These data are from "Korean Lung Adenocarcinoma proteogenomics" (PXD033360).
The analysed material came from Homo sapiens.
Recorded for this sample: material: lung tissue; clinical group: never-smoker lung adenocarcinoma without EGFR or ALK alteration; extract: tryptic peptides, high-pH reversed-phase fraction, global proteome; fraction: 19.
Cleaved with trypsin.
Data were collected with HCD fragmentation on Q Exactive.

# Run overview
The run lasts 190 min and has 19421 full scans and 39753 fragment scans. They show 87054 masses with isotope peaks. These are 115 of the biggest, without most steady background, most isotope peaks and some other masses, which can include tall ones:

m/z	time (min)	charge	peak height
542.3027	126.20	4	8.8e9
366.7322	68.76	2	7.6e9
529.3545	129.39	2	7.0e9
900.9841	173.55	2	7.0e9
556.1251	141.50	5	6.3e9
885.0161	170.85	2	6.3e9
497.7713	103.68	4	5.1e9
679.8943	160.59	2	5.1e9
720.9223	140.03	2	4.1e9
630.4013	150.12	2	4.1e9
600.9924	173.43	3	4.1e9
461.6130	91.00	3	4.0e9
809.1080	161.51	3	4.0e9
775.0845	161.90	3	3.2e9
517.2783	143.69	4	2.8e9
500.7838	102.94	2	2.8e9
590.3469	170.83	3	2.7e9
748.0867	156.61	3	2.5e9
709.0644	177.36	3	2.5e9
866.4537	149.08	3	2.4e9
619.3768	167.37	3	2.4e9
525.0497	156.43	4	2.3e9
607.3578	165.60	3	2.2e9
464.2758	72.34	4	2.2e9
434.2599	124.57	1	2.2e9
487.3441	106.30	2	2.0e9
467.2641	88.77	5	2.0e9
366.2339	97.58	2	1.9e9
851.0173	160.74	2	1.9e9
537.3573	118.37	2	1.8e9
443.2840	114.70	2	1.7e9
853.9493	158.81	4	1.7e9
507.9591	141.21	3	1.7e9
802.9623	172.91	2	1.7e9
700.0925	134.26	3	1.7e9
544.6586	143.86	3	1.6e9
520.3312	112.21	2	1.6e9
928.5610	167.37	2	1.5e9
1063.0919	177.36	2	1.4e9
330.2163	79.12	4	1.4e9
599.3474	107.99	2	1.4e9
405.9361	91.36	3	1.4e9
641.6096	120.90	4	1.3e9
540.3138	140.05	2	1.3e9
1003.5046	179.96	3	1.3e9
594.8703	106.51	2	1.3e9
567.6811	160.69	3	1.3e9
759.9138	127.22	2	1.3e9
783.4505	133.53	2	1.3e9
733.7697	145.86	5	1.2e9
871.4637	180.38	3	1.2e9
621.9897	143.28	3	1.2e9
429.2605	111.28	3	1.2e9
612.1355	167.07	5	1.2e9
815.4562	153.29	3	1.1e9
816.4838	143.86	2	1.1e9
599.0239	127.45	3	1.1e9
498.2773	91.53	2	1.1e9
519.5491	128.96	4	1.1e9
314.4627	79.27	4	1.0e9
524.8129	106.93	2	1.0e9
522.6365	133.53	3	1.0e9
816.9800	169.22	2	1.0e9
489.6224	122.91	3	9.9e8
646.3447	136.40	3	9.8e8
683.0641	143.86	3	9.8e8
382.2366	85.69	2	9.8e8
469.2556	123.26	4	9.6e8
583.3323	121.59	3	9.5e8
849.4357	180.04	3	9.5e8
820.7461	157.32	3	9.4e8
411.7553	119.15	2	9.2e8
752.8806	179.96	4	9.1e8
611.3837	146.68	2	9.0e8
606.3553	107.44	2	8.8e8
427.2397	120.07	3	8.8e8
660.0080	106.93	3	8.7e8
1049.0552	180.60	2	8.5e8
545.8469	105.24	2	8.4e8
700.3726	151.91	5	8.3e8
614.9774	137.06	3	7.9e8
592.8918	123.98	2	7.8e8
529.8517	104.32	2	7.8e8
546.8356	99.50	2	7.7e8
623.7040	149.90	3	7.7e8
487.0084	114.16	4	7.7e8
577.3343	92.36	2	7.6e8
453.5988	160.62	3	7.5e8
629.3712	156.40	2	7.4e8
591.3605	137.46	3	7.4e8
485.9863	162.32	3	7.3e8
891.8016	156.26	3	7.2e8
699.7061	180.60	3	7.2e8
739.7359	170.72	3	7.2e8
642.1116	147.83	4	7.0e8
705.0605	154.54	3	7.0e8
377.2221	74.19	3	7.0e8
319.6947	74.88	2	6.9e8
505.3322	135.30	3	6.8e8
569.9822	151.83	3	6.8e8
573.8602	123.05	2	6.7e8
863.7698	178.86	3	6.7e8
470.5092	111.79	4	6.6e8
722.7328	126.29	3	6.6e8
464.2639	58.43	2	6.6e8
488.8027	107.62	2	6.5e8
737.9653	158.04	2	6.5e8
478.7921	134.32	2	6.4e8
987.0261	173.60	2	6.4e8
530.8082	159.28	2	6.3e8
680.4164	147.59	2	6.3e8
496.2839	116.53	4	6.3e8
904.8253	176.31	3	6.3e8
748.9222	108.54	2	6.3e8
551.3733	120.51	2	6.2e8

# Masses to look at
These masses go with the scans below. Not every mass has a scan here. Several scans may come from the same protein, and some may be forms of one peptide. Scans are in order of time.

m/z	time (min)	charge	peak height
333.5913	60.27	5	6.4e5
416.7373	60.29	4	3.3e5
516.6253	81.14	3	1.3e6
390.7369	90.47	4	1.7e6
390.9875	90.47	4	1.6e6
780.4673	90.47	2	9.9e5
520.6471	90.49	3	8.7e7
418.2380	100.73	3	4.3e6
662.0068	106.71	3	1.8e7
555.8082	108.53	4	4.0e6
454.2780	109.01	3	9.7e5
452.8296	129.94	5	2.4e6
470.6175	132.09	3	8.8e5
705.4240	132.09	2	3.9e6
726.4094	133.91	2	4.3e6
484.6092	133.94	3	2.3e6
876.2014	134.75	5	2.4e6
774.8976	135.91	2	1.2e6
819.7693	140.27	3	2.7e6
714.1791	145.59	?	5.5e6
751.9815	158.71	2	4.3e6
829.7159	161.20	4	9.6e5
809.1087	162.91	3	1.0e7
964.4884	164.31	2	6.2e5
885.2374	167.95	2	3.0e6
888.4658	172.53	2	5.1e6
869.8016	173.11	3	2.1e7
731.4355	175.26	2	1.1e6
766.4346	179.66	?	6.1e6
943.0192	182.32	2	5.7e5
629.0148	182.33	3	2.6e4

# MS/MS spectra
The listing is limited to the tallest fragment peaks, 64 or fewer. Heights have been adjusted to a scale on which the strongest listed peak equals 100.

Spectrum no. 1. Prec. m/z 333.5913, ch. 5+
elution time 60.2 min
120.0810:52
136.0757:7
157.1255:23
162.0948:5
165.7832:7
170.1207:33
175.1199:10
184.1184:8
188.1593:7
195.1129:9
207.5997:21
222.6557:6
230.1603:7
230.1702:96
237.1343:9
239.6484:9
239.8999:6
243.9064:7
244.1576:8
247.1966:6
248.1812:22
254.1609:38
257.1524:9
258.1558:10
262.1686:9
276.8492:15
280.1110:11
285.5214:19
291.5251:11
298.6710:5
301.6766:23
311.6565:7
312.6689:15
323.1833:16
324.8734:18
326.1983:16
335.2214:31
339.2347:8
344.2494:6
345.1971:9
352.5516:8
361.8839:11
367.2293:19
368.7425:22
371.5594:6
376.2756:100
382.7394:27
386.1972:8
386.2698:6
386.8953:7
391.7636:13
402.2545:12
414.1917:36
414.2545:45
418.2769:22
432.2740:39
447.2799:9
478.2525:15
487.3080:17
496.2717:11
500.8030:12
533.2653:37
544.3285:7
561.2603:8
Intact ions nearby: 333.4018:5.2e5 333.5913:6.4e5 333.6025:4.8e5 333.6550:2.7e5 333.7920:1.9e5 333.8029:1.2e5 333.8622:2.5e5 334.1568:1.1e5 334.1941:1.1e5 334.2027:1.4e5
Fragment assignments: b1++ (184.1184); tag ion (230.1702); b3++ (312.6689); y3++ (335.2214); a1 (339.2347); b1 (367.2293); y1 (376.2756); y4++ (391.7636); y5-H2O++ (447.2799); b2 (496.2717)
Hits:
1. (tmt)-HEQEELHRK(tmt): very high, 99%

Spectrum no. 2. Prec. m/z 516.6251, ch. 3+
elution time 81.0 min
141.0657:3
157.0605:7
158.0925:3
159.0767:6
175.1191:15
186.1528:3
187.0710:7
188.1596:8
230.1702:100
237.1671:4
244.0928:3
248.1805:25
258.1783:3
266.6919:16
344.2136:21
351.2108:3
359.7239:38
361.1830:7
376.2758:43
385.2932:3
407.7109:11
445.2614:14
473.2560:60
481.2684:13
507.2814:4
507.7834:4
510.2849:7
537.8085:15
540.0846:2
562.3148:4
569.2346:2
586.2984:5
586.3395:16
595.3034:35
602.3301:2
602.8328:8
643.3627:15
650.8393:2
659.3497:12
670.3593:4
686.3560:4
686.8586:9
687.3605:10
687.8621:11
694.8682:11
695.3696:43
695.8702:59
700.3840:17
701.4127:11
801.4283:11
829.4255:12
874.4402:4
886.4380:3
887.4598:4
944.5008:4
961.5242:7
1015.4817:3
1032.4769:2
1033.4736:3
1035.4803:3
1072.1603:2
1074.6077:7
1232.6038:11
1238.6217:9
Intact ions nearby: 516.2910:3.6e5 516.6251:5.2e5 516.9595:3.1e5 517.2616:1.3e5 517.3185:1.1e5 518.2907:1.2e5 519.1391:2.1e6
Fragment assignments: int. GE-CO (159.0767); int. GE (187.0710); tag ion (230.1702); int. GGE (244.0928); y2-NH3++ (258.1783); y2++ (266.6919); b1 (344.2136); y4-NH3++ (351.2108); y4++ (359.7239); y1 (376.2758); a2 (445.2614); b2 (473.2560); y7++ (481.2684); precursor-H2O+++ (510.2849); y8++ (537.8085); b9++ (586.2984); b3 (586.3395); y9++ (602.3301); y9++ iso1 (602.8328); b4 (643.3627); b5 (700.3840); y4-NH3 (701.4127); a6 (801.4283); b6 (829.4255); b7 (886.4380); y7-NH3 (944.5008); y7 (961.5242); b8 (1015.4817); y8 (1074.6077)
Hits:
1. (tmt)-NEIGGEGERK(tmt) via the M+1 peak: very high, 99%

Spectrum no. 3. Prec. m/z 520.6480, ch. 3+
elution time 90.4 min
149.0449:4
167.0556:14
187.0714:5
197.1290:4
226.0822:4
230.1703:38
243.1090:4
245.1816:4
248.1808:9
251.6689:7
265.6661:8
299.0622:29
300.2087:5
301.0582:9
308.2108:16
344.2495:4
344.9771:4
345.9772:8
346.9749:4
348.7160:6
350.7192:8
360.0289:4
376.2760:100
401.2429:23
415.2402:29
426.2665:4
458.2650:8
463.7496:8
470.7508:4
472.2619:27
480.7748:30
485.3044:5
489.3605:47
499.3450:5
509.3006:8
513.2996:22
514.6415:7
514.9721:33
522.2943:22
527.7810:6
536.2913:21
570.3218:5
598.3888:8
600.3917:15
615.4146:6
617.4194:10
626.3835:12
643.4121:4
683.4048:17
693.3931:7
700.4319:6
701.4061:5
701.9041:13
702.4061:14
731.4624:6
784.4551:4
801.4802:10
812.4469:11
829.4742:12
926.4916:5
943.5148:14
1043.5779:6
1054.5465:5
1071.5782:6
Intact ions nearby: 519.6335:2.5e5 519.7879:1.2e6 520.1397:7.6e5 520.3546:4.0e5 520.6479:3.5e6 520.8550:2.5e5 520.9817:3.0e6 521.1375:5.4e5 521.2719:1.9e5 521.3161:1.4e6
Fragment assignments: int. GE (187.0714); tag ion (230.1703); int. NQ (243.1090); y2++ (245.1816); b3++ (265.6661); b5++ (350.7192); y1 (376.2760); b6++ (415.2402); b2-NH3 (426.2665); b7-NH3++ (463.7496); b7++ (472.2619); y2 (489.3605); b3-NH3 (513.2996); precursor-H2O+++ (514.6415); precursor-NH3+++ (514.9721); b8-NH3++ (527.7810); b8++ (536.2913); y3-NH3 (600.3917); a4 (615.4146); y3 (617.4194); b4-NH3 (626.3835); b4 (643.4121); b5-NH3 (683.4048); b5 (700.4319); y4 (731.4624); a6 (801.4802); b6-NH3 (812.4469); b6 (829.4742); b7-NH3 (926.4916); b7 (943.5148); a8 (1043.5779); b8-NH3 (1054.5465); b8 (1071.5782)
Hits:
1. (tmt)-RGSIGENQIK(tmt): very high, 99%

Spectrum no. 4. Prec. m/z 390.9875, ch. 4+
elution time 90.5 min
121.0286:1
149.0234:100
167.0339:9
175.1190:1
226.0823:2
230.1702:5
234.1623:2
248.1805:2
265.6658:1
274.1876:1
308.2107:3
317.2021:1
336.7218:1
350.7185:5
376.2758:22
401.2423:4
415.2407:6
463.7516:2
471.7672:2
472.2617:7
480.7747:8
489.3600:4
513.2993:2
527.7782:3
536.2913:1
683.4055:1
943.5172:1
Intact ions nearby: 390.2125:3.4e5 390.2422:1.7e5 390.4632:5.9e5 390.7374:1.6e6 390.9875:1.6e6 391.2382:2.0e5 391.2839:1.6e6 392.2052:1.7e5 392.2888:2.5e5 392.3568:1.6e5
Fragment assignments: tag ion (230.1702); b3++ (265.6658); b5++ (350.7185); y1 (376.2758); b6++ (415.2407); b7-NH3++ (463.7516); b7++ (472.2617); y2 (489.3600); b3-NH3 (513.2993); b8-NH3++ (527.7782); b8++ (536.2913); b5-NH3 (683.4055); b7 (943.5172)
Hits:
1. (tmt)-RGSIGENQIK(tmt) via the M+1 peak: very high, 99%

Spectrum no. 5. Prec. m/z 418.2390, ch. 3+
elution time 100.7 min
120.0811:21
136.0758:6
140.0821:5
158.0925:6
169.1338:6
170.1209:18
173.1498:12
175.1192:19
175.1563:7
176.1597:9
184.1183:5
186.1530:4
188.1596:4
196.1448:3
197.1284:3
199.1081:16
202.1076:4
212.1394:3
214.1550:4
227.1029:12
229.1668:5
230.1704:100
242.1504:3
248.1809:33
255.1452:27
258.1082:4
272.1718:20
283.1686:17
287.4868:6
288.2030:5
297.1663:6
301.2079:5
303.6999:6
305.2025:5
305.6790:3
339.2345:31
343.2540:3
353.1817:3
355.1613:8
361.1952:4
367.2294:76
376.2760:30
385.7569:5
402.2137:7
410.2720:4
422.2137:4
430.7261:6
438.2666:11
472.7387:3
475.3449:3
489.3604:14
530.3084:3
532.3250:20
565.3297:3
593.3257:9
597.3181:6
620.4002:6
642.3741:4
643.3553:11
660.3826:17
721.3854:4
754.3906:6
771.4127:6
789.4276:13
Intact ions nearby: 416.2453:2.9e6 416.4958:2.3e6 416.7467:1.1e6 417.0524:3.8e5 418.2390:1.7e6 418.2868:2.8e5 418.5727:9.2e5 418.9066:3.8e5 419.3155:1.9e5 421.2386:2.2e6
Fragment assignments: F immonium (120.0811); y1-NH3 (158.0925); y1 (175.1192); b1++ (184.1183); int. PE-CO (199.1081); int. QI-CO (214.1550); int. PE (227.1029); tag ion (230.1704); int. QI (242.1504); y2-NH3 (255.1452); int. EQ (258.1082); y2 (272.1718); b3++ (297.1663); a1 (339.2345); int. PEQ (355.1613); b4++ (361.1952); b1 (367.2294); y3-NH3 (402.2137); y4 (532.3250); a3 (565.3297); b3 (593.3257); y5-NH3 (643.3553); y5 (660.3826); b4 (721.3854); y6-H2O (771.4127); y6 (789.4276)
Hits:
1. (tmt)-HPEQIFPR: very high, 99%

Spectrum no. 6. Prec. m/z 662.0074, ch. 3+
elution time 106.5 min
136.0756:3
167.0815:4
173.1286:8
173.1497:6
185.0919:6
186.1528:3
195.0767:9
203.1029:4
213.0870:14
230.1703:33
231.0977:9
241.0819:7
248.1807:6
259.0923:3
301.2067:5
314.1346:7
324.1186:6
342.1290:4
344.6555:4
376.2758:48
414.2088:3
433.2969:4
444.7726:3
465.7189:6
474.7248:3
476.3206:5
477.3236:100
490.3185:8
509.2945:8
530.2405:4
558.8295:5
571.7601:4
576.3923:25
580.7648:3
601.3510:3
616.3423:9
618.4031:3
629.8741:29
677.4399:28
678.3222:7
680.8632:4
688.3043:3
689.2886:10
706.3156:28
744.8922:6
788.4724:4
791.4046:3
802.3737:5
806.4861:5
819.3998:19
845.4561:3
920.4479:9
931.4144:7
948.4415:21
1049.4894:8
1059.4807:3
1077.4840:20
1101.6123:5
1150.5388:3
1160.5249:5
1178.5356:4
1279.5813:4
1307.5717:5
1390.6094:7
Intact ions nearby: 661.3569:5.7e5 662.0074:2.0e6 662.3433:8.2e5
Fragment assignments: Y immonium (136.0756); int. ET-CO (203.1029); int. ET-H2O (213.0870); tag ion (230.1703); int. ET (231.0977); b2-NH3 (241.0819); int. EE (259.0923); b5-H2O++ (344.6555); y1 (376.2758); b3 (414.2088); b7-H2O++ (465.7189); b7++ (474.7248); y2 (477.3236); b8-H2O++ (530.2405); y3 (576.3923); b9-H2O++ (580.7648); y4 (677.4399); a5 (678.3222); b5-H2O (688.3043); b5-NH3 (689.2886); b5 (706.3156); y5-H2O (788.4724); a6 (791.4046); b6-NH3 (802.3737); y5 (806.4861); b6 (819.3998); a7 (920.4479); b7-NH3 (931.4144); b7 (948.4415); a8 (1049.4894); b8-H2O (1059.4807); b8 (1077.4840); a9 (1150.5388); b9-H2O (1160.5249); b9 (1178.5356); a10 (1279.5813); b10 (1307.5717); b11-H2O (1390.6094)
Hits:
1. QERYEIEETETVTK(tmt): very high, 99%

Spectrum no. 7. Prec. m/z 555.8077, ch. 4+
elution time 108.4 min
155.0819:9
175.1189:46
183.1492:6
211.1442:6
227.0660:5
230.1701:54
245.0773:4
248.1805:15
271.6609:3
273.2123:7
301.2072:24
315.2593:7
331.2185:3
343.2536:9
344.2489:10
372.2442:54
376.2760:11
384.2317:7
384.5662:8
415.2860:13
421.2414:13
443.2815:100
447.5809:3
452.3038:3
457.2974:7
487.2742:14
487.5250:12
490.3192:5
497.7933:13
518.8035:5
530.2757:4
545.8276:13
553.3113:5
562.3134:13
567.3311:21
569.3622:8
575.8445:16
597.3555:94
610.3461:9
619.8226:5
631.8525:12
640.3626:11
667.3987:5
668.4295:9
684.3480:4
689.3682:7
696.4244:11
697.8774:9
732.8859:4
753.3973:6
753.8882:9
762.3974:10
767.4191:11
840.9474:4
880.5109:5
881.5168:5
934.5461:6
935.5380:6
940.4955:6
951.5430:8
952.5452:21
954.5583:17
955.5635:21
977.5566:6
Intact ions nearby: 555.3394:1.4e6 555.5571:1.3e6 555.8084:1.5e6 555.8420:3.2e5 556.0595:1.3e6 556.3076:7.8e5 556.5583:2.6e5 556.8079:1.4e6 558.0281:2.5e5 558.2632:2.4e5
Fragment assignments: int. PG (155.0819); y1 (175.1189); int. PL-CO (183.1492); int. PL (211.1442); int. ED-H2O (227.0660); tag ion (230.1701); int. ED (245.0773); y4++ (271.6609); a1 (273.2123); b1 (301.2072); y2 (331.2185); a2 (344.2489); b2 (372.2442); y9+++ (384.2317); y9+++ iso1 (384.5662); a3 (415.2860); b3 (443.2815); y8-NH3++ (518.8035); y9-NH3++ (567.3311); a5 (569.3622); y9++ (575.8445); b5 (597.3555); y10-NH3++ (631.8525); y10++ (640.3626); a6 (668.4295); y11-NH3++ (689.3682); b6 (696.4244); y11++ (697.8774); y12-H2O++ (753.3973); y12-NH3++ (753.8882); y12++ (762.3974); b8 (940.4955)
Hits:
1. (tmt)-AAAPGVEDEPLLRENPRR via the M+1 peak: very high, 99%

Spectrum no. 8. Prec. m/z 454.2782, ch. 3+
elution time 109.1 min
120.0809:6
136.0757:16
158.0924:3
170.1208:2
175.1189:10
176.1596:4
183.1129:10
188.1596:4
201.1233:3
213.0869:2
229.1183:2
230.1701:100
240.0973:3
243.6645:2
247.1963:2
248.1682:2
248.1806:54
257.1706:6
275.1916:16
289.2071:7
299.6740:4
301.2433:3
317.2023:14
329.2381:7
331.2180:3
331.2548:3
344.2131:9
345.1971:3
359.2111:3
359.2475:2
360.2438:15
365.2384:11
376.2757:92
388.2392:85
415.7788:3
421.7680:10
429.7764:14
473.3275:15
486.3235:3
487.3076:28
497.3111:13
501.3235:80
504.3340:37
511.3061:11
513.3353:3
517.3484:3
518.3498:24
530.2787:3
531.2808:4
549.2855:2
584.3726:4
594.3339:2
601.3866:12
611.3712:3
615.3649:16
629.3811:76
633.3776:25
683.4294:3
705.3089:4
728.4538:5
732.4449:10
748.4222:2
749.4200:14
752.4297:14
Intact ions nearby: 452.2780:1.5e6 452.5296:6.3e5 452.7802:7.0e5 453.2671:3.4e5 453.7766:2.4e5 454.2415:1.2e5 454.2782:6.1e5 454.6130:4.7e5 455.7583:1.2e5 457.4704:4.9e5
Fragment assignments: int. VE-CO (201.1233); int. VE (229.1183); tag ion (230.1701); a1 (289.2071); b1 (317.2023); y1-NH3 (359.2475); a2 (360.2438); y1 (376.2757); b2 (388.2392); a3 (473.3275); y2-H2O (486.3235); y2-NH3 (487.3076); b3 (501.3235); y2 (504.3340); a4 (601.3866); b4-H2O (611.3712); y3-H2O (615.3649); b4 (629.3811); y3 (633.3776); b5 (728.4538); y4 (732.4449)
Hits:
1. (tmt)-SALQVEQK(tmt): very high, 99%

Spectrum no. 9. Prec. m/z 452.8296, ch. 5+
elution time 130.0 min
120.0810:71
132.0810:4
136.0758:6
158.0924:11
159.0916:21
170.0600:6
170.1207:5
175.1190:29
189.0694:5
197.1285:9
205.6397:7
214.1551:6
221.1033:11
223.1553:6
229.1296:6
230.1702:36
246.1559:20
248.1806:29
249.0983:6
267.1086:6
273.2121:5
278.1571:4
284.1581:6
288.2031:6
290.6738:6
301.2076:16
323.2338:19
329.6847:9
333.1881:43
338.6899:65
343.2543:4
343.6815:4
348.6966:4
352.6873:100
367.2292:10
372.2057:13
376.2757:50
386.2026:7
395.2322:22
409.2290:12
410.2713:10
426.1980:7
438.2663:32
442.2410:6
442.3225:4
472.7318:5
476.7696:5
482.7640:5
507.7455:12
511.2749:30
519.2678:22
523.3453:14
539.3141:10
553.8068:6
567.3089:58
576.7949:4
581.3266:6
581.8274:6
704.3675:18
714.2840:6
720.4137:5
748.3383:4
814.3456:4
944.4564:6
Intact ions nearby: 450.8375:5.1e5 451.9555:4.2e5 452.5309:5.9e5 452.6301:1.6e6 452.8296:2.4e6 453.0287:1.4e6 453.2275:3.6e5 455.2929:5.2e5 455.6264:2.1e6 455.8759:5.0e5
Fragment assignments: nothing assigned
Hits: no peptide assigned

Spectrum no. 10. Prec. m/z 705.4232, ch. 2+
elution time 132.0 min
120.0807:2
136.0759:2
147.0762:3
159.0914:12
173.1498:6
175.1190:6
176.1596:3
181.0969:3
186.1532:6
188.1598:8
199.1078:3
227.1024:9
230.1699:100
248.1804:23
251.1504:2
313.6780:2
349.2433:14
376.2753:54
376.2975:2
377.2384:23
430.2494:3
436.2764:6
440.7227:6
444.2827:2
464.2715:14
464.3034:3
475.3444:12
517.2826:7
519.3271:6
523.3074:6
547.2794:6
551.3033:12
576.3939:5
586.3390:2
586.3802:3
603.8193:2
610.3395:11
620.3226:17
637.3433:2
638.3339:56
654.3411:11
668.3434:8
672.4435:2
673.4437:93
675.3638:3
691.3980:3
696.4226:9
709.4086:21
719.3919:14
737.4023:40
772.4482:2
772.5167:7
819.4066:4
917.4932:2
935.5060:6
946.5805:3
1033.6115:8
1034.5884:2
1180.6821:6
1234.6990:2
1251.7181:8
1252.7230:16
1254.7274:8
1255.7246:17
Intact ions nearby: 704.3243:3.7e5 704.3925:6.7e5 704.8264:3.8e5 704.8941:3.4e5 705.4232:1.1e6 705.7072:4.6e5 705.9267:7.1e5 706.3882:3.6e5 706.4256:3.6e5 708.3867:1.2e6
Fragment assignments: F immonium (120.0807); int. PT-H2O (181.0969); int. PT (199.1078); tag ion (230.1699); a1 (349.2433); y1 (376.2753); b1 (377.2384); a2 (436.2764); b2 (464.2715); y2 (475.3444); a3 (523.3074); b3 (551.3033); y3 (576.3939); a4 (610.3395); b4-H2O (620.3226); b4 (638.3339); y4 (673.4437); precursor-H2O++ (696.4226); a5 (709.4086); b5-H2O (719.3919); b5 (737.4023); y5 (772.5167); b7-H2O (917.4932); b7 (935.5060); y7 (946.5805); y8 (1033.6115); b8 (1034.5884)
Hits:
1. (tmt)-FSSSVPTVK(tmt): very high, 99%

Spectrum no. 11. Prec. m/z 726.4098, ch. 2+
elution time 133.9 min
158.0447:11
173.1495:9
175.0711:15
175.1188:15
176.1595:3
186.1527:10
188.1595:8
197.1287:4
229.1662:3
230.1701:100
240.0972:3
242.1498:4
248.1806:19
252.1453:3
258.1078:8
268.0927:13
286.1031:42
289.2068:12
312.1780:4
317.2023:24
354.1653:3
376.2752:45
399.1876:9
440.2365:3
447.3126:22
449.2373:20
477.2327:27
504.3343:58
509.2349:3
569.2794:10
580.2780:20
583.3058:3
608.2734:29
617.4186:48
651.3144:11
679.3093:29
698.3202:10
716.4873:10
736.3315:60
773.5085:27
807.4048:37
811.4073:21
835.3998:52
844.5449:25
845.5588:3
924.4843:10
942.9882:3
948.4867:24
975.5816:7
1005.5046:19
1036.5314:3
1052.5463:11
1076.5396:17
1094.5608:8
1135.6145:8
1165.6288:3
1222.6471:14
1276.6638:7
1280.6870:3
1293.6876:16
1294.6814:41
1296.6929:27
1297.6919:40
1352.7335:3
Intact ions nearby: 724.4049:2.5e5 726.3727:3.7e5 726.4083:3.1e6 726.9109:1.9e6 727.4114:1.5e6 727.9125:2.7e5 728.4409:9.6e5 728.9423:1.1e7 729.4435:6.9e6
Fragment assignments: tag ion (230.1701); int. LGA (242.1498); a1 (289.2068); b1 (317.2023); y1 (376.2752); y2 (447.3126); a2 (449.2373); b2 (477.2327); y3 (504.3343); a3 (580.2780); b3 (608.2734); y4 (617.4186); a4 (651.3144); b4 (679.3093); y5 (716.4873); b5 (736.3315); y6 (773.5085); a6 (807.4048); b6 (835.3998); y7 (844.5449); b7 (948.4867); y8 (975.5816); b8 (1005.5046); b9 (1076.5396); y9 (1135.6145)
Hits:
1. (tmt)-SC(cam)MAGVLGAK(tmt): very high, 99%

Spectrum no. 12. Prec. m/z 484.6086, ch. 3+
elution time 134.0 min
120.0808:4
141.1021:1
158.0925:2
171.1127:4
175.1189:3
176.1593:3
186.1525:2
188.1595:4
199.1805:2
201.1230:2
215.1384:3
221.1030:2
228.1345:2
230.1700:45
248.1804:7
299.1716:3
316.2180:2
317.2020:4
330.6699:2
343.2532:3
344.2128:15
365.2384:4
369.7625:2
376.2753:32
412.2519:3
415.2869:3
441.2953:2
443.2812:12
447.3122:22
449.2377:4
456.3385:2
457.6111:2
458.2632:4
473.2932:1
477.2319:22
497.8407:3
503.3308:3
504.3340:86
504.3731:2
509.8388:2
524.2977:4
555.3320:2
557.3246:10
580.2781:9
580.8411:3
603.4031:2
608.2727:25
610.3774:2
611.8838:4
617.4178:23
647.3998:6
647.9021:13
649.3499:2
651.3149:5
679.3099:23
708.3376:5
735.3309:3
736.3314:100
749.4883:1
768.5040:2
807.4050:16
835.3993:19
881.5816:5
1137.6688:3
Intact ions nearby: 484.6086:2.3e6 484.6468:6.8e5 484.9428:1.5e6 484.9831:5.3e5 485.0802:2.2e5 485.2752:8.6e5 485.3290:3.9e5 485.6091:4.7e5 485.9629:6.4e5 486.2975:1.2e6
Same neutral mass as scan 11, at another charge and at about the same time. The peaks in common include scan 11's b3, b4, b5, b6, y1, y2, y3 and y4.
Fragment assignments: int. LG (171.1127); int. AGV (228.1345); tag ion (230.1700); b1 (317.2020); y1 (376.2753); y2 (447.3122); a2 (449.2377); b2 (477.2319); y3 (504.3340); a3 (580.2781); b3 (608.2727); y4 (617.4178); a4 (651.3149); b4 (679.3099); a5 (708.3376); b5 (736.3314); a6 (807.4050); b6 (835.3993)
Hits:
1. (tmt)-SC(cam)MAGVLGAK(tmt): very high, 99%

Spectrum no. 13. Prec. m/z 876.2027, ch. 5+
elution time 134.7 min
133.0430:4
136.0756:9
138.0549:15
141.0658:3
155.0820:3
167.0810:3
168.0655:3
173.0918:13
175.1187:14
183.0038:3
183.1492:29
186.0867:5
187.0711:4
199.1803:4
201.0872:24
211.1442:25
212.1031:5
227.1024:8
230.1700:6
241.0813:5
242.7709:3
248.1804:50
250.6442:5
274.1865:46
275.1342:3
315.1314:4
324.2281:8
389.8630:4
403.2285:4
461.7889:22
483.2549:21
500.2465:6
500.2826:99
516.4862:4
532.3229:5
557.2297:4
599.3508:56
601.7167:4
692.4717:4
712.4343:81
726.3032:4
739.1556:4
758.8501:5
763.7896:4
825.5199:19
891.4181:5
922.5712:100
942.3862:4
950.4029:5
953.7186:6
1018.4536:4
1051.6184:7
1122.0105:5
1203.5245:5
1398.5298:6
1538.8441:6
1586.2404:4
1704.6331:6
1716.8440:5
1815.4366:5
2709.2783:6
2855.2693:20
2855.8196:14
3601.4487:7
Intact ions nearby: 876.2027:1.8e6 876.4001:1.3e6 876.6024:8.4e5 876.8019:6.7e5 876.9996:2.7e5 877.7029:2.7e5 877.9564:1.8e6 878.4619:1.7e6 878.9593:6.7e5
Fragment assignments: C(cam) immonium (133.0430); Y immonium (136.0756); y1 (175.1187); int. PL-CO (183.1492); int. GQ (186.0867); int. EG (187.0711); int. PL (211.1442); int. NP (212.1031); int. EP (227.1024); tag ion (230.1700); y4++ (250.6442); y2 (274.1865); int. EGQ (315.1314); int. PLI (324.2281); y3 (403.2285); y8++ (461.7889); y4-NH3 (483.2549); y4 (500.2826); y5 (599.3508); y6 (712.4343); y7 (825.5199); y8 (922.5712); y9 (1051.6184)
Hits:
1. (tmt)-AEGQSC(cam)ESNPNLGYPC(cam)NHVM(ox)LSC(cam)C(cam)EGEEPLIVPEVR: high, 90%

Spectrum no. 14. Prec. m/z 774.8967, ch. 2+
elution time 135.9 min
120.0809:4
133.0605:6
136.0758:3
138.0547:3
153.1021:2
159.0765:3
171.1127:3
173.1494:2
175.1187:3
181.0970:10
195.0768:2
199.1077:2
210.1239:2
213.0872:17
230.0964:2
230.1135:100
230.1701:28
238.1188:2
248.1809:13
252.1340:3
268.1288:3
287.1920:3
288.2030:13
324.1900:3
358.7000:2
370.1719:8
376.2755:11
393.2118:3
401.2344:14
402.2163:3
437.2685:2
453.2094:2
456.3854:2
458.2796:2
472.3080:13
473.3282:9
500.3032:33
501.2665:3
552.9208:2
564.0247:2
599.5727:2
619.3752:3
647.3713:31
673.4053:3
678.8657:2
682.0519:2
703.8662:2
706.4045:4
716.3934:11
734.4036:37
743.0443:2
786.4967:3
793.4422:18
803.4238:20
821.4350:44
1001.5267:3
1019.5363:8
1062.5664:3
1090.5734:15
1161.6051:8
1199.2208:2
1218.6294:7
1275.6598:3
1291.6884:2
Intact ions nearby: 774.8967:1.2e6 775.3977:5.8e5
Fragment assignments: F immonium (120.0809); y1 (133.0605); int. GT (159.0765); int. PT-CO (171.1127); int. PT-H2O (181.0970); int. PT (199.1077); y2-NH3 (213.0872); y2 (230.1135); tag ion (230.1701); b1 (287.1920); y4-H2O (370.1719); b2 (401.2344); a3 (472.3080); b3 (500.3032); a4 (619.3752); b4 (647.3713); a5 (706.4045); b5-H2O (716.3934); b5 (734.4036); a6 (793.4422); b6-H2O (803.4238); b6 (821.4350); b8-H2O (1001.5267); b8 (1019.5363); b9 (1090.5734); b10 (1161.6051); b11 (1218.6294)
Hits:
1. (tmt)-GNVFSSPTAAGTPN: very high, 99%

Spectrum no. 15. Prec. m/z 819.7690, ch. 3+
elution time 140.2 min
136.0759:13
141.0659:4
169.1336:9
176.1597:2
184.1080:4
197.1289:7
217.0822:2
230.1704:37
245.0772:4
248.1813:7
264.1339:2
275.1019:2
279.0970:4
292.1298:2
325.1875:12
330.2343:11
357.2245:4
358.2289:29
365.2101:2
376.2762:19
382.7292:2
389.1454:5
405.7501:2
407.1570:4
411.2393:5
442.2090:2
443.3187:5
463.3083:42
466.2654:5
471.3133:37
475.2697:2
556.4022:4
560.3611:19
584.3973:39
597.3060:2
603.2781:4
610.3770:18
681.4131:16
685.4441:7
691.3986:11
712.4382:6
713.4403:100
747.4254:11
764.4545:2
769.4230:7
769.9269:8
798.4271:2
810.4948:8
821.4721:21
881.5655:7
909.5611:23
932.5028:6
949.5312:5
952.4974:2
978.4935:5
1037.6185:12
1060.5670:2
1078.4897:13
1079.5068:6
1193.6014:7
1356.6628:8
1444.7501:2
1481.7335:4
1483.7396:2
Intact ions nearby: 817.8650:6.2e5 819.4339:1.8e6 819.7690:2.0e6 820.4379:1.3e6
Fragment assignments: Y immonium (136.0759); int. PV-CO (169.1336); int. PV (197.1289); int. DE-CO (217.0822); tag ion (230.1704); int. DE (245.0772); int. QY-CO (264.1339); int. YD (279.0970); int. QY (292.1298); int. PVQ (325.1875); a1 (330.2343); b1 (358.2289); y1 (376.2762); int. QYD (407.1570); a2 (443.3187); y2 (463.3083); b2 (471.3133); a3 (556.4022); b3 (584.3973); int. PVQYD (603.2781); y3 (610.3770); y4 (681.4131); a4 (685.4441); b4 (713.4403); y5-CH4SO (764.4545); precursor-CH4SO+++ (798.4271); b5 (810.4948); y6-CH4SO (821.4721); a6 (881.5655); b6 (909.5611); y7-CH4SO (949.5312); b7 (1037.6185); y9-CH4SO (1193.6014); y10-CH4SO (1356.6628); b10 (1444.7501)
Hits:
1. (tmt)-QLIEPVQYDEQGM(ox)AFSK(tmt): high, 90%

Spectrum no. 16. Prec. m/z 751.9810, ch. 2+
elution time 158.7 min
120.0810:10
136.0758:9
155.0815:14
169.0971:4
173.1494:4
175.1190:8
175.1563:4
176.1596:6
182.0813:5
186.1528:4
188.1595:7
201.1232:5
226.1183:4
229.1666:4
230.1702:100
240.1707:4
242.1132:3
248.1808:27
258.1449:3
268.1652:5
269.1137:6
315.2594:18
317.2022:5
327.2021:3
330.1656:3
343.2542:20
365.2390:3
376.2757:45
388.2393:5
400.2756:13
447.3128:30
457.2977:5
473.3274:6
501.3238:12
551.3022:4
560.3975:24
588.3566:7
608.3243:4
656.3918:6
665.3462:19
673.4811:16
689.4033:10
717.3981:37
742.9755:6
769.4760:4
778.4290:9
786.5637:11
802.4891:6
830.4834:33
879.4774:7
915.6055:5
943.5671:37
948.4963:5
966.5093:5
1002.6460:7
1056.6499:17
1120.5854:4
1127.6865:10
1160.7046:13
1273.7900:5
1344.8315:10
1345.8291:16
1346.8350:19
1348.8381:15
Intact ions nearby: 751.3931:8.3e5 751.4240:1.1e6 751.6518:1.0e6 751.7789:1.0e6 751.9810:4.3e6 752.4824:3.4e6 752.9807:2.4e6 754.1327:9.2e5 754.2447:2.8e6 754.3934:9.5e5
Fragment assignments: tag ion (230.1702); a1 (315.2594); int. SEL (330.1656); b1 (343.2542); y1 (376.2757); b2 (400.2756); y2 (447.3128); a3 (473.3274); b3 (501.3238); y3 (560.3975); b4 (588.3566); y4 (673.4811); a5 (689.4033); b5 (717.3981); precursor-H2O++ (742.9755); y5 (786.5637); a6 (802.4891); b6 (830.4834); y6 (915.6055); b7 (943.5671); y7 (1002.6460); b8 (1056.6499); b9 (1127.6865); y9 (1160.7046)
Hits:
1. (tmt)-LGTSELLLAK(tmt): very high, 99%

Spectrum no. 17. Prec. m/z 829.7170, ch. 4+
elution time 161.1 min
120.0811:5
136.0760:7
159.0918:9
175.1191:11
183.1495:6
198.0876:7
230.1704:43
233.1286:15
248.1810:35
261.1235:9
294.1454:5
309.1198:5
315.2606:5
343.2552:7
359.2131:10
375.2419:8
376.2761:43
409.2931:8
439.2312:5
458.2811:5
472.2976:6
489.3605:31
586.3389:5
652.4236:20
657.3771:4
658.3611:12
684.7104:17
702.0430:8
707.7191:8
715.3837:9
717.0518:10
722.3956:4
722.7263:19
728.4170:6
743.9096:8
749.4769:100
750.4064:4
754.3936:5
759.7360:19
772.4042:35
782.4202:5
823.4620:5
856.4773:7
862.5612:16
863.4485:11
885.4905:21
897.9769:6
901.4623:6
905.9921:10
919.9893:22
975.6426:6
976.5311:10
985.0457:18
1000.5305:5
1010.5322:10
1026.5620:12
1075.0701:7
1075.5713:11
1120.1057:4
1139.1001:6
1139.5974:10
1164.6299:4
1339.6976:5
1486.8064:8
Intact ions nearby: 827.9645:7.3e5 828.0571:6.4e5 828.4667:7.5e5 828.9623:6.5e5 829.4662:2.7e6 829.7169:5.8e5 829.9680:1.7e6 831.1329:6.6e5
Fragment assignments: Y immonium (136.0760); tag ion (230.1704); int. PY-CO (233.1286); int. PY (261.1235); b1 (359.2131); y4++ (375.2419); y1 (376.2761); b2 (472.2976); y2 (489.3605); y3 (652.4236); b4 (658.3611); y4 (749.4769); b5-H2O (754.3936); b5 (772.4042); y5 (862.5612); b13++ (863.4485); b6 (885.4905); b14++ (919.9893); y6 (975.6426); b15++ (976.5311); b10 (1339.6976)
Hits:
1. (tmt)-ELGENLPIEDRETIIM(ox)NQILPYIK(tmt): high, 90%

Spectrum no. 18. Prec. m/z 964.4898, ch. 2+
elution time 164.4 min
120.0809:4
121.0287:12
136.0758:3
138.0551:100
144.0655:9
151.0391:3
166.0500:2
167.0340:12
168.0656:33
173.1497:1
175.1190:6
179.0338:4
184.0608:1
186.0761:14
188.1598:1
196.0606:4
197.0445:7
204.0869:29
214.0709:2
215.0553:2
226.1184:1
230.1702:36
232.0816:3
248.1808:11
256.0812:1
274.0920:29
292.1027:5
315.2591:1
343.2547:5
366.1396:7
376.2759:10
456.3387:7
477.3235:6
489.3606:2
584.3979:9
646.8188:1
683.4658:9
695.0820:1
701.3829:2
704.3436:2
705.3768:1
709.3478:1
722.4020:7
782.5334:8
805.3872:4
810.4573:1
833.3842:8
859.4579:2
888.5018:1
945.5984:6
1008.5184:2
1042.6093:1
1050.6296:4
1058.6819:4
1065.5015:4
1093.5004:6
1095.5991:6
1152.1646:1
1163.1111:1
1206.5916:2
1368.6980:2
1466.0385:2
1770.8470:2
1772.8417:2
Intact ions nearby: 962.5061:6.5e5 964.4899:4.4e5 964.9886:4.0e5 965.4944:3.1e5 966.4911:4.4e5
Fragment assignments: F immonium (120.0809); Y immonium (136.0758); y1 (175.1190); tag ion (230.1702); b6 (704.3436); y6-NH3 (705.3768); y6 (722.4020); a7 (805.3872); b7 (833.3842); a9 (1065.5015); b9 (1093.5004); y9 (1095.5991); b10 (1206.5916); y12 (1368.6980)
Hits:
1. (tmt)-GGSESGEPYIPGVFFR: high, 90%

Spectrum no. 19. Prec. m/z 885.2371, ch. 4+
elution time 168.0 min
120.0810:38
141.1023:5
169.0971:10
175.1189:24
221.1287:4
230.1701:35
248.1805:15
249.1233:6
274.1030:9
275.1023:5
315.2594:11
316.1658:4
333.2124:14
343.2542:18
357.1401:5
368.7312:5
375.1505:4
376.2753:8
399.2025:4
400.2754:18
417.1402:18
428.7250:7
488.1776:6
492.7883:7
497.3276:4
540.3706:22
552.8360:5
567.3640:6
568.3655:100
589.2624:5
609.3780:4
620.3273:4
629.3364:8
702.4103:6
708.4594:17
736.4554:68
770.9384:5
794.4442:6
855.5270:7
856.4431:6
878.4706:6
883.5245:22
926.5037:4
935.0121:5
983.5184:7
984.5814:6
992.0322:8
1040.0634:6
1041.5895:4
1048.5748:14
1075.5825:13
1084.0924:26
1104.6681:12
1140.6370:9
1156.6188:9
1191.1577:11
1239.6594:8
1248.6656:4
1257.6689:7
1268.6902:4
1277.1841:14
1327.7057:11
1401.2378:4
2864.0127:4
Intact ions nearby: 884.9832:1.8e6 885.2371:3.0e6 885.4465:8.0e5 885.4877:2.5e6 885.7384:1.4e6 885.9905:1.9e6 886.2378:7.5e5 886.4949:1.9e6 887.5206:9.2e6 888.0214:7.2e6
Fragment assignments: F immonium (120.0810); int. PA-CO (141.1023); int. PA (169.0971); y1 (175.1189); int. FT-CO (221.1287); tag ion (230.1701); int. FT (249.1233); int. TGD (274.1030); a1 (315.2594); int. PAF (316.1658); b1 (343.2542); int. TGDT (375.1505); b2 (400.2754); y7++ (428.7250); b3 (497.3276); a4 (540.3706); b4 (568.3655); int. PAFTGD (589.2624); a6 (708.4594); b6 (736.4554); y19+++ (794.4442); a7 (855.5270); y7 (856.4431); y13++ (878.4706); b7 (883.5245); y14-NH3++ (926.5037); y14++ (935.0121); y15-NH3++ (983.5184); y15++ (992.0322); y16-NH3++ (1040.0634); b9 (1041.5895); y16++ (1048.5748); y17-NH3++ (1075.5825); y17++ (1084.0924); y18++ (1140.6370); b10 (1156.6188); y19++ (1191.1577); b11-H2O (1239.6594); y20++ (1248.6656); b11 (1257.6689); y21++ (1277.1841); y22++ (1327.7057); y23++ (1401.2378)
Hits:
1. (tmt)-IGPAPAFTGDTIALNIIK(tmt)GNEEGYFGTRR via the M+1 peak: very high, 99%

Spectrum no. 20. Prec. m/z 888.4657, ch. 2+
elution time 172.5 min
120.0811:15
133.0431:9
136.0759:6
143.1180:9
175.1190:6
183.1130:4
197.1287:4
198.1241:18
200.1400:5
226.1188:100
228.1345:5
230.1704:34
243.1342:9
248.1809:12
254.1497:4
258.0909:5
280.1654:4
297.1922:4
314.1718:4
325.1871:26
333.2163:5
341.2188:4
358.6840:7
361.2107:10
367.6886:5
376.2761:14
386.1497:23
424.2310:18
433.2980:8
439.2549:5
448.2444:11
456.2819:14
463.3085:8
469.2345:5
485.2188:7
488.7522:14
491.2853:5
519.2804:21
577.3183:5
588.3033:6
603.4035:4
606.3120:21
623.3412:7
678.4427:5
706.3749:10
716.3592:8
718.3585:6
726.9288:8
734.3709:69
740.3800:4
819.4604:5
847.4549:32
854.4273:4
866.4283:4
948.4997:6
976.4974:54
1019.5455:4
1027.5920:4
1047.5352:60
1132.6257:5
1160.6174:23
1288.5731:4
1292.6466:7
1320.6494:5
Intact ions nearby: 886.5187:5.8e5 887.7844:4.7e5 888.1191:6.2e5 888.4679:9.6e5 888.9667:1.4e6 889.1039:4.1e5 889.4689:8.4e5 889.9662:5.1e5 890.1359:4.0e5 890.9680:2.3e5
Fragment assignments: C(cam) immonium (133.0431); int. PQ-CO (198.1241); int. QV-CO (200.1400); int. PQ (226.1188); int. QV (228.1345); tag ion (230.1704); int. LE (243.1342); int. C(cam)P (258.0909); int. LEA (314.1718); int. PQV (325.1871); a1 (333.2163); y3-H2O (341.2188); b1 (361.2107); int. C(cam)PQ (386.1497); y4-NH3 (439.2549); b2 (448.2444); y4 (456.2819); int. C(cam)PQV (485.2188); a3 (491.2853); b3 (519.2804); b4-H2O (588.3033); b4 (606.3120); a5 (706.3749); b5-H2O (716.3592); b5 (734.3709); a6 (819.4604); b6 (847.4549); a7 (948.4997); b7 (976.4974); a8 (1019.5455); b8 (1047.5352); a9 (1132.6257); b9 (1160.6174); a10 (1292.6466); b10 (1320.6494)
Hits:
1. (tmt)-MSASQLEALC(cam)PQVI: very high, 99%

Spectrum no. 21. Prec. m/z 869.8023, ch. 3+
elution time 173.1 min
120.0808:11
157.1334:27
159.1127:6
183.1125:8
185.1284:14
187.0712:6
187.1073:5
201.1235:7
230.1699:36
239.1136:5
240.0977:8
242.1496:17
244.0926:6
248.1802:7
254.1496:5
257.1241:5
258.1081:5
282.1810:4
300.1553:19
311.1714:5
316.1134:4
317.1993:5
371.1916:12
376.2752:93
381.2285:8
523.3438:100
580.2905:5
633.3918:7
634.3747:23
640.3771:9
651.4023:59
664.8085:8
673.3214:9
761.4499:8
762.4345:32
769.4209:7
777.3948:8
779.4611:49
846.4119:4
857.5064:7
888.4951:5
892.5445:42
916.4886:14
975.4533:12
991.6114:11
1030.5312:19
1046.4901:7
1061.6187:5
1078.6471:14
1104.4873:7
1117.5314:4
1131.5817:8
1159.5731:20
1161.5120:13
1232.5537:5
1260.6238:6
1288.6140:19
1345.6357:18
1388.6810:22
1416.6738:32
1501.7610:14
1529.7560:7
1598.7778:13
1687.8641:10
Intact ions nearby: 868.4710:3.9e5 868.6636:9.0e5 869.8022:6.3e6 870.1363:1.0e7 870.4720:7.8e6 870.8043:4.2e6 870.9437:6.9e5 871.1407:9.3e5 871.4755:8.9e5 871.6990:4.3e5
Fragment assignments: F immonium (120.0808); a2 (157.1334); int. SV-CO (159.1127); int. LS-H2O (183.1125); b2 (185.1284); int. DA (187.0712); int. SV (187.1073); int. LS (201.1235); tag ion (230.1699); int. EGA-H2O (240.0977); int. LQ (242.1496); int. NE (244.0926); int. QQ (257.1241); int. EGA (258.1081); b3 (300.1553); int. EEG (316.1134); b4 (371.1916); y1 (376.2752); y2 (523.3438); b10++ (580.2905); y3-H2O (633.3918); y3-NH3 (634.3747); b6 (640.3771); y3 (651.4023); b12-NH3++ (664.8085); b12++ (673.3214); y4-H2O (761.4499); y4-NH3 (762.4345); b7 (769.4209); y4 (779.4611); a8 (888.4951); y5 (892.5445); b8 (916.4886); y6 (991.6114); b9 (1030.5312); y7-NH3 (1061.6187); y7 (1078.6471); a10 (1131.5817); b10 (1159.5731); a11 (1260.6238); b11 (1288.6140); b12 (1345.6357); a13 (1388.6810); b13 (1416.6738); a14 (1501.7610); b14 (1529.7560); b15-H2O (1598.7778)
Hits:
1. AIDALREFNEEGALSVLQQFK(tmt): very high, 99%

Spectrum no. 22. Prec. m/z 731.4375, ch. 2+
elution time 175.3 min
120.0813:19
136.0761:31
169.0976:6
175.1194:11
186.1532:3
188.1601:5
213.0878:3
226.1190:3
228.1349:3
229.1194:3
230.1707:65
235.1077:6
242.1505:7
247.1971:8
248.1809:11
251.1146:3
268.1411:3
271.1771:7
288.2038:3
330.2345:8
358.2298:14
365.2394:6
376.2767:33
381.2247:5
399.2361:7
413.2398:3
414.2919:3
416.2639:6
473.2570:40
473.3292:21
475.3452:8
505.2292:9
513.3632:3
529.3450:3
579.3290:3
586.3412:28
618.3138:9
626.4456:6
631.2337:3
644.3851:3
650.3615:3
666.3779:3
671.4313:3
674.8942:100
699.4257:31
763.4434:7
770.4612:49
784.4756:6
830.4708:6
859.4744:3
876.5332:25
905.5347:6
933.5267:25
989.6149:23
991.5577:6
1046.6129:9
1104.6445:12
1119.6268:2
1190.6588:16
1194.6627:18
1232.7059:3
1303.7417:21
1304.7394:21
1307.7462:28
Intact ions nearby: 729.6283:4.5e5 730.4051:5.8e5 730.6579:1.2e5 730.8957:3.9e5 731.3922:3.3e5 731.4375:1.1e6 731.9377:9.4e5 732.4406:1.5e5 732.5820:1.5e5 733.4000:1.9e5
Fragment assignments: Y immonium (136.0761); tag ion (230.1707); y2-NH3 (271.1771); y2 (288.2038); a1 (330.2345); b1 (358.2298); y3-NH3 (399.2361); int. DLLA (413.2398); y3 (416.2639); b2 (473.2570); y4 (529.3450); b3 (586.3412); a4 (671.4313); b4 (699.4257); y6 (763.4434); b5 (770.4612); y7 (876.5332); a6 (905.5347); b6 (933.5267); y8 (989.6149); b7 (1046.6129); y9 (1104.6445)
Hits:
1. (tmt)-QDLLAYLQRI: very high, 99%

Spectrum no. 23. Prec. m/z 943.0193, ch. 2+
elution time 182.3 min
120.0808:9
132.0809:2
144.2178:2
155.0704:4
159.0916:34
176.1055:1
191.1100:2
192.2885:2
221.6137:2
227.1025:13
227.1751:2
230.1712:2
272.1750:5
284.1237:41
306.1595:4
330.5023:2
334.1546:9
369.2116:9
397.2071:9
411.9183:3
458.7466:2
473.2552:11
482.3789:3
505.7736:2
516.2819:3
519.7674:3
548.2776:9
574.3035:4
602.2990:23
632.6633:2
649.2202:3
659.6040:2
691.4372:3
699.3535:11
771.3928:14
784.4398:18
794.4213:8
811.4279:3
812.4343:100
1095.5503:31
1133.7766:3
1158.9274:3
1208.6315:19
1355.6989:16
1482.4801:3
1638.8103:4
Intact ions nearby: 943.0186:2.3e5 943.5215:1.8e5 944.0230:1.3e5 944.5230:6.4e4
Fragment assignments: F immonium (120.0808); W immonium (159.0916); int. EP (227.1025); int. LL (227.1751); tag ion (230.1712); int. PEG (284.1237); int. FW-CO (306.1595); int. FW (334.1546); int. LPEG (397.2071); b3 (473.2552); a4 (574.3035); b4 (602.2990); b5 (699.3535); a6 (784.4398); b6-H2O (794.4213); b6 (812.4343); b9 (1095.5503); b10 (1208.6315); b11 (1355.6989)
Hits:
1. (tmt)-GGEEPLPEGLFWLLV: very high, 99%

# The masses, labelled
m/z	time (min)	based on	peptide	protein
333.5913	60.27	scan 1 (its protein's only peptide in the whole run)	(tmt)-HEQEELHRK(tmt)	DICER1 (rests on one peptide)
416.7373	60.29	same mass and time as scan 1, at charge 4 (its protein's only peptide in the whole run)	(tmt)-HEQEELHRK(tmt)	DICER1 (rests on one peptide)
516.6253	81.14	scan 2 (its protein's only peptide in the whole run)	(tmt)-NEIGGEGERK(tmt) via the M+1 peak	SIPA1L1 (rests on one peptide)
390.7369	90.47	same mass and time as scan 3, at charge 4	(tmt)-RGSIGENQIK(tmt)	a variant or close relative of CALD1
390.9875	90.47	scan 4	(tmt)-RGSIGENQIK(tmt) via the M+1 peak	a variant or close relative of CALD1
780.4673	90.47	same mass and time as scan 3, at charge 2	(tmt)-RGSIGENQIK(tmt)	a variant or close relative of CALD1
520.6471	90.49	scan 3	(tmt)-RGSIGENQIK(tmt)	a variant or close relative of CALD1
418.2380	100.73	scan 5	(tmt)-HPEQIFPR	MRPS9
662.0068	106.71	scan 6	QERYEIEETETVTK(tmt)	CALD1
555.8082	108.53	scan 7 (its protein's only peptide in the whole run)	(tmt)-AAAPGVEDEPLLRENPRR via the M+1 peak	RRM2 (rests on one peptide)
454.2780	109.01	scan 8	(tmt)-SALQVEQK(tmt)	ASAP2
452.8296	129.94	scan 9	unassigned	-
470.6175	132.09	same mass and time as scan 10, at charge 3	(tmt)-FSSSVPTVK(tmt)	ALDH6A1
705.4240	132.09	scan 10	(tmt)-FSSSVPTVK(tmt)	ALDH6A1
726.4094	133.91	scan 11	(tmt)-SC(cam)MAGVLGAK(tmt)	FBLN2
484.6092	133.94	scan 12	(tmt)-SC(cam)MAGVLGAK(tmt)	FBLN2
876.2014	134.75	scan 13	(tmt)-AEGQSC(cam)ESNPNLGYPC(cam)NHVM(ox)LSC(cam)C(cam)EGEEPLIVPEVR	FBLN2
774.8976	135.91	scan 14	(tmt)-GNVFSSPTAAGTPN	CALD1
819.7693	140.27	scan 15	(tmt)-QLIEPVQYDEQGM(ox)AFSK(tmt)	MRPS9
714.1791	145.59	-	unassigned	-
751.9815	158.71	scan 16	(tmt)-LGTSELLLAK(tmt)	ASAP2 (or a close relative)
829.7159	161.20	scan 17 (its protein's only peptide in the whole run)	(tmt)-ELGENLPIEDRETIIM(ox)NQILPYIK(tmt)	PPP2R1B (rests on one peptide)
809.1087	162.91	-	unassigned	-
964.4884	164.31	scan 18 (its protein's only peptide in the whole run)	(tmt)-GGSESGEPYIPGVFFR	METTL17 (rests on one peptide)
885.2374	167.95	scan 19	(tmt)-IGPAPAFTGDTIALNIIK(tmt)GNEEGYFGTRR via the M+1 peak	FBLN2
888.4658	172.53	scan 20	(tmt)-MSASQLEALC(cam)PQVI	CTNNA1
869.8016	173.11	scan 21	AIDALREFNEEGALSVLQQFK(tmt)	HNRNPR
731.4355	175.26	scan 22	(tmt)-QDLLAYLQRI	CTNNA1 (or a close relative)
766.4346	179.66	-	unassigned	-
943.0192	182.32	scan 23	(tmt)-GGEEPLPEGLFWLLV	CS
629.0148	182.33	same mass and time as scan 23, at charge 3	(tmt)-GGEEPLPEGLFWLLV	CS

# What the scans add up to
- Scans 3, 4, 6 and 14: 3 peptides of Caldesmon (CALD1, Q05682) or of its close relatives.
- Scans 5 and 15: 2 peptides of Small ribosomal subunit protein uS9m (MRPS9, P82933). These scans cover residues 127-134 and 255-271 of its 396 residues.
- Scans 8 and 16: 2 peptides of Arf-GAP with SH3 domain, ANK repeat and PH domain-containing protein 2 (ASAP2, O43150). These scans cover residues 275-282 and 481-490 of its 1006 residues. 1 of the peptides could also come from a close relative.
- Scans 11, 12, 13 and 19: 3 peptides of Fibulin-2 (FBLN2, P98095). These scans cover residues 488-497, 530-565 and 1106-1134 of its 1184 residues.
- Scans 20 and 22: 2 peptides of Catenin alpha-1 (CTNNA1, P35221). These scans cover residues 452-465 and 774-783 of its 906 residues. 1 of the peptides could also come from a close relative.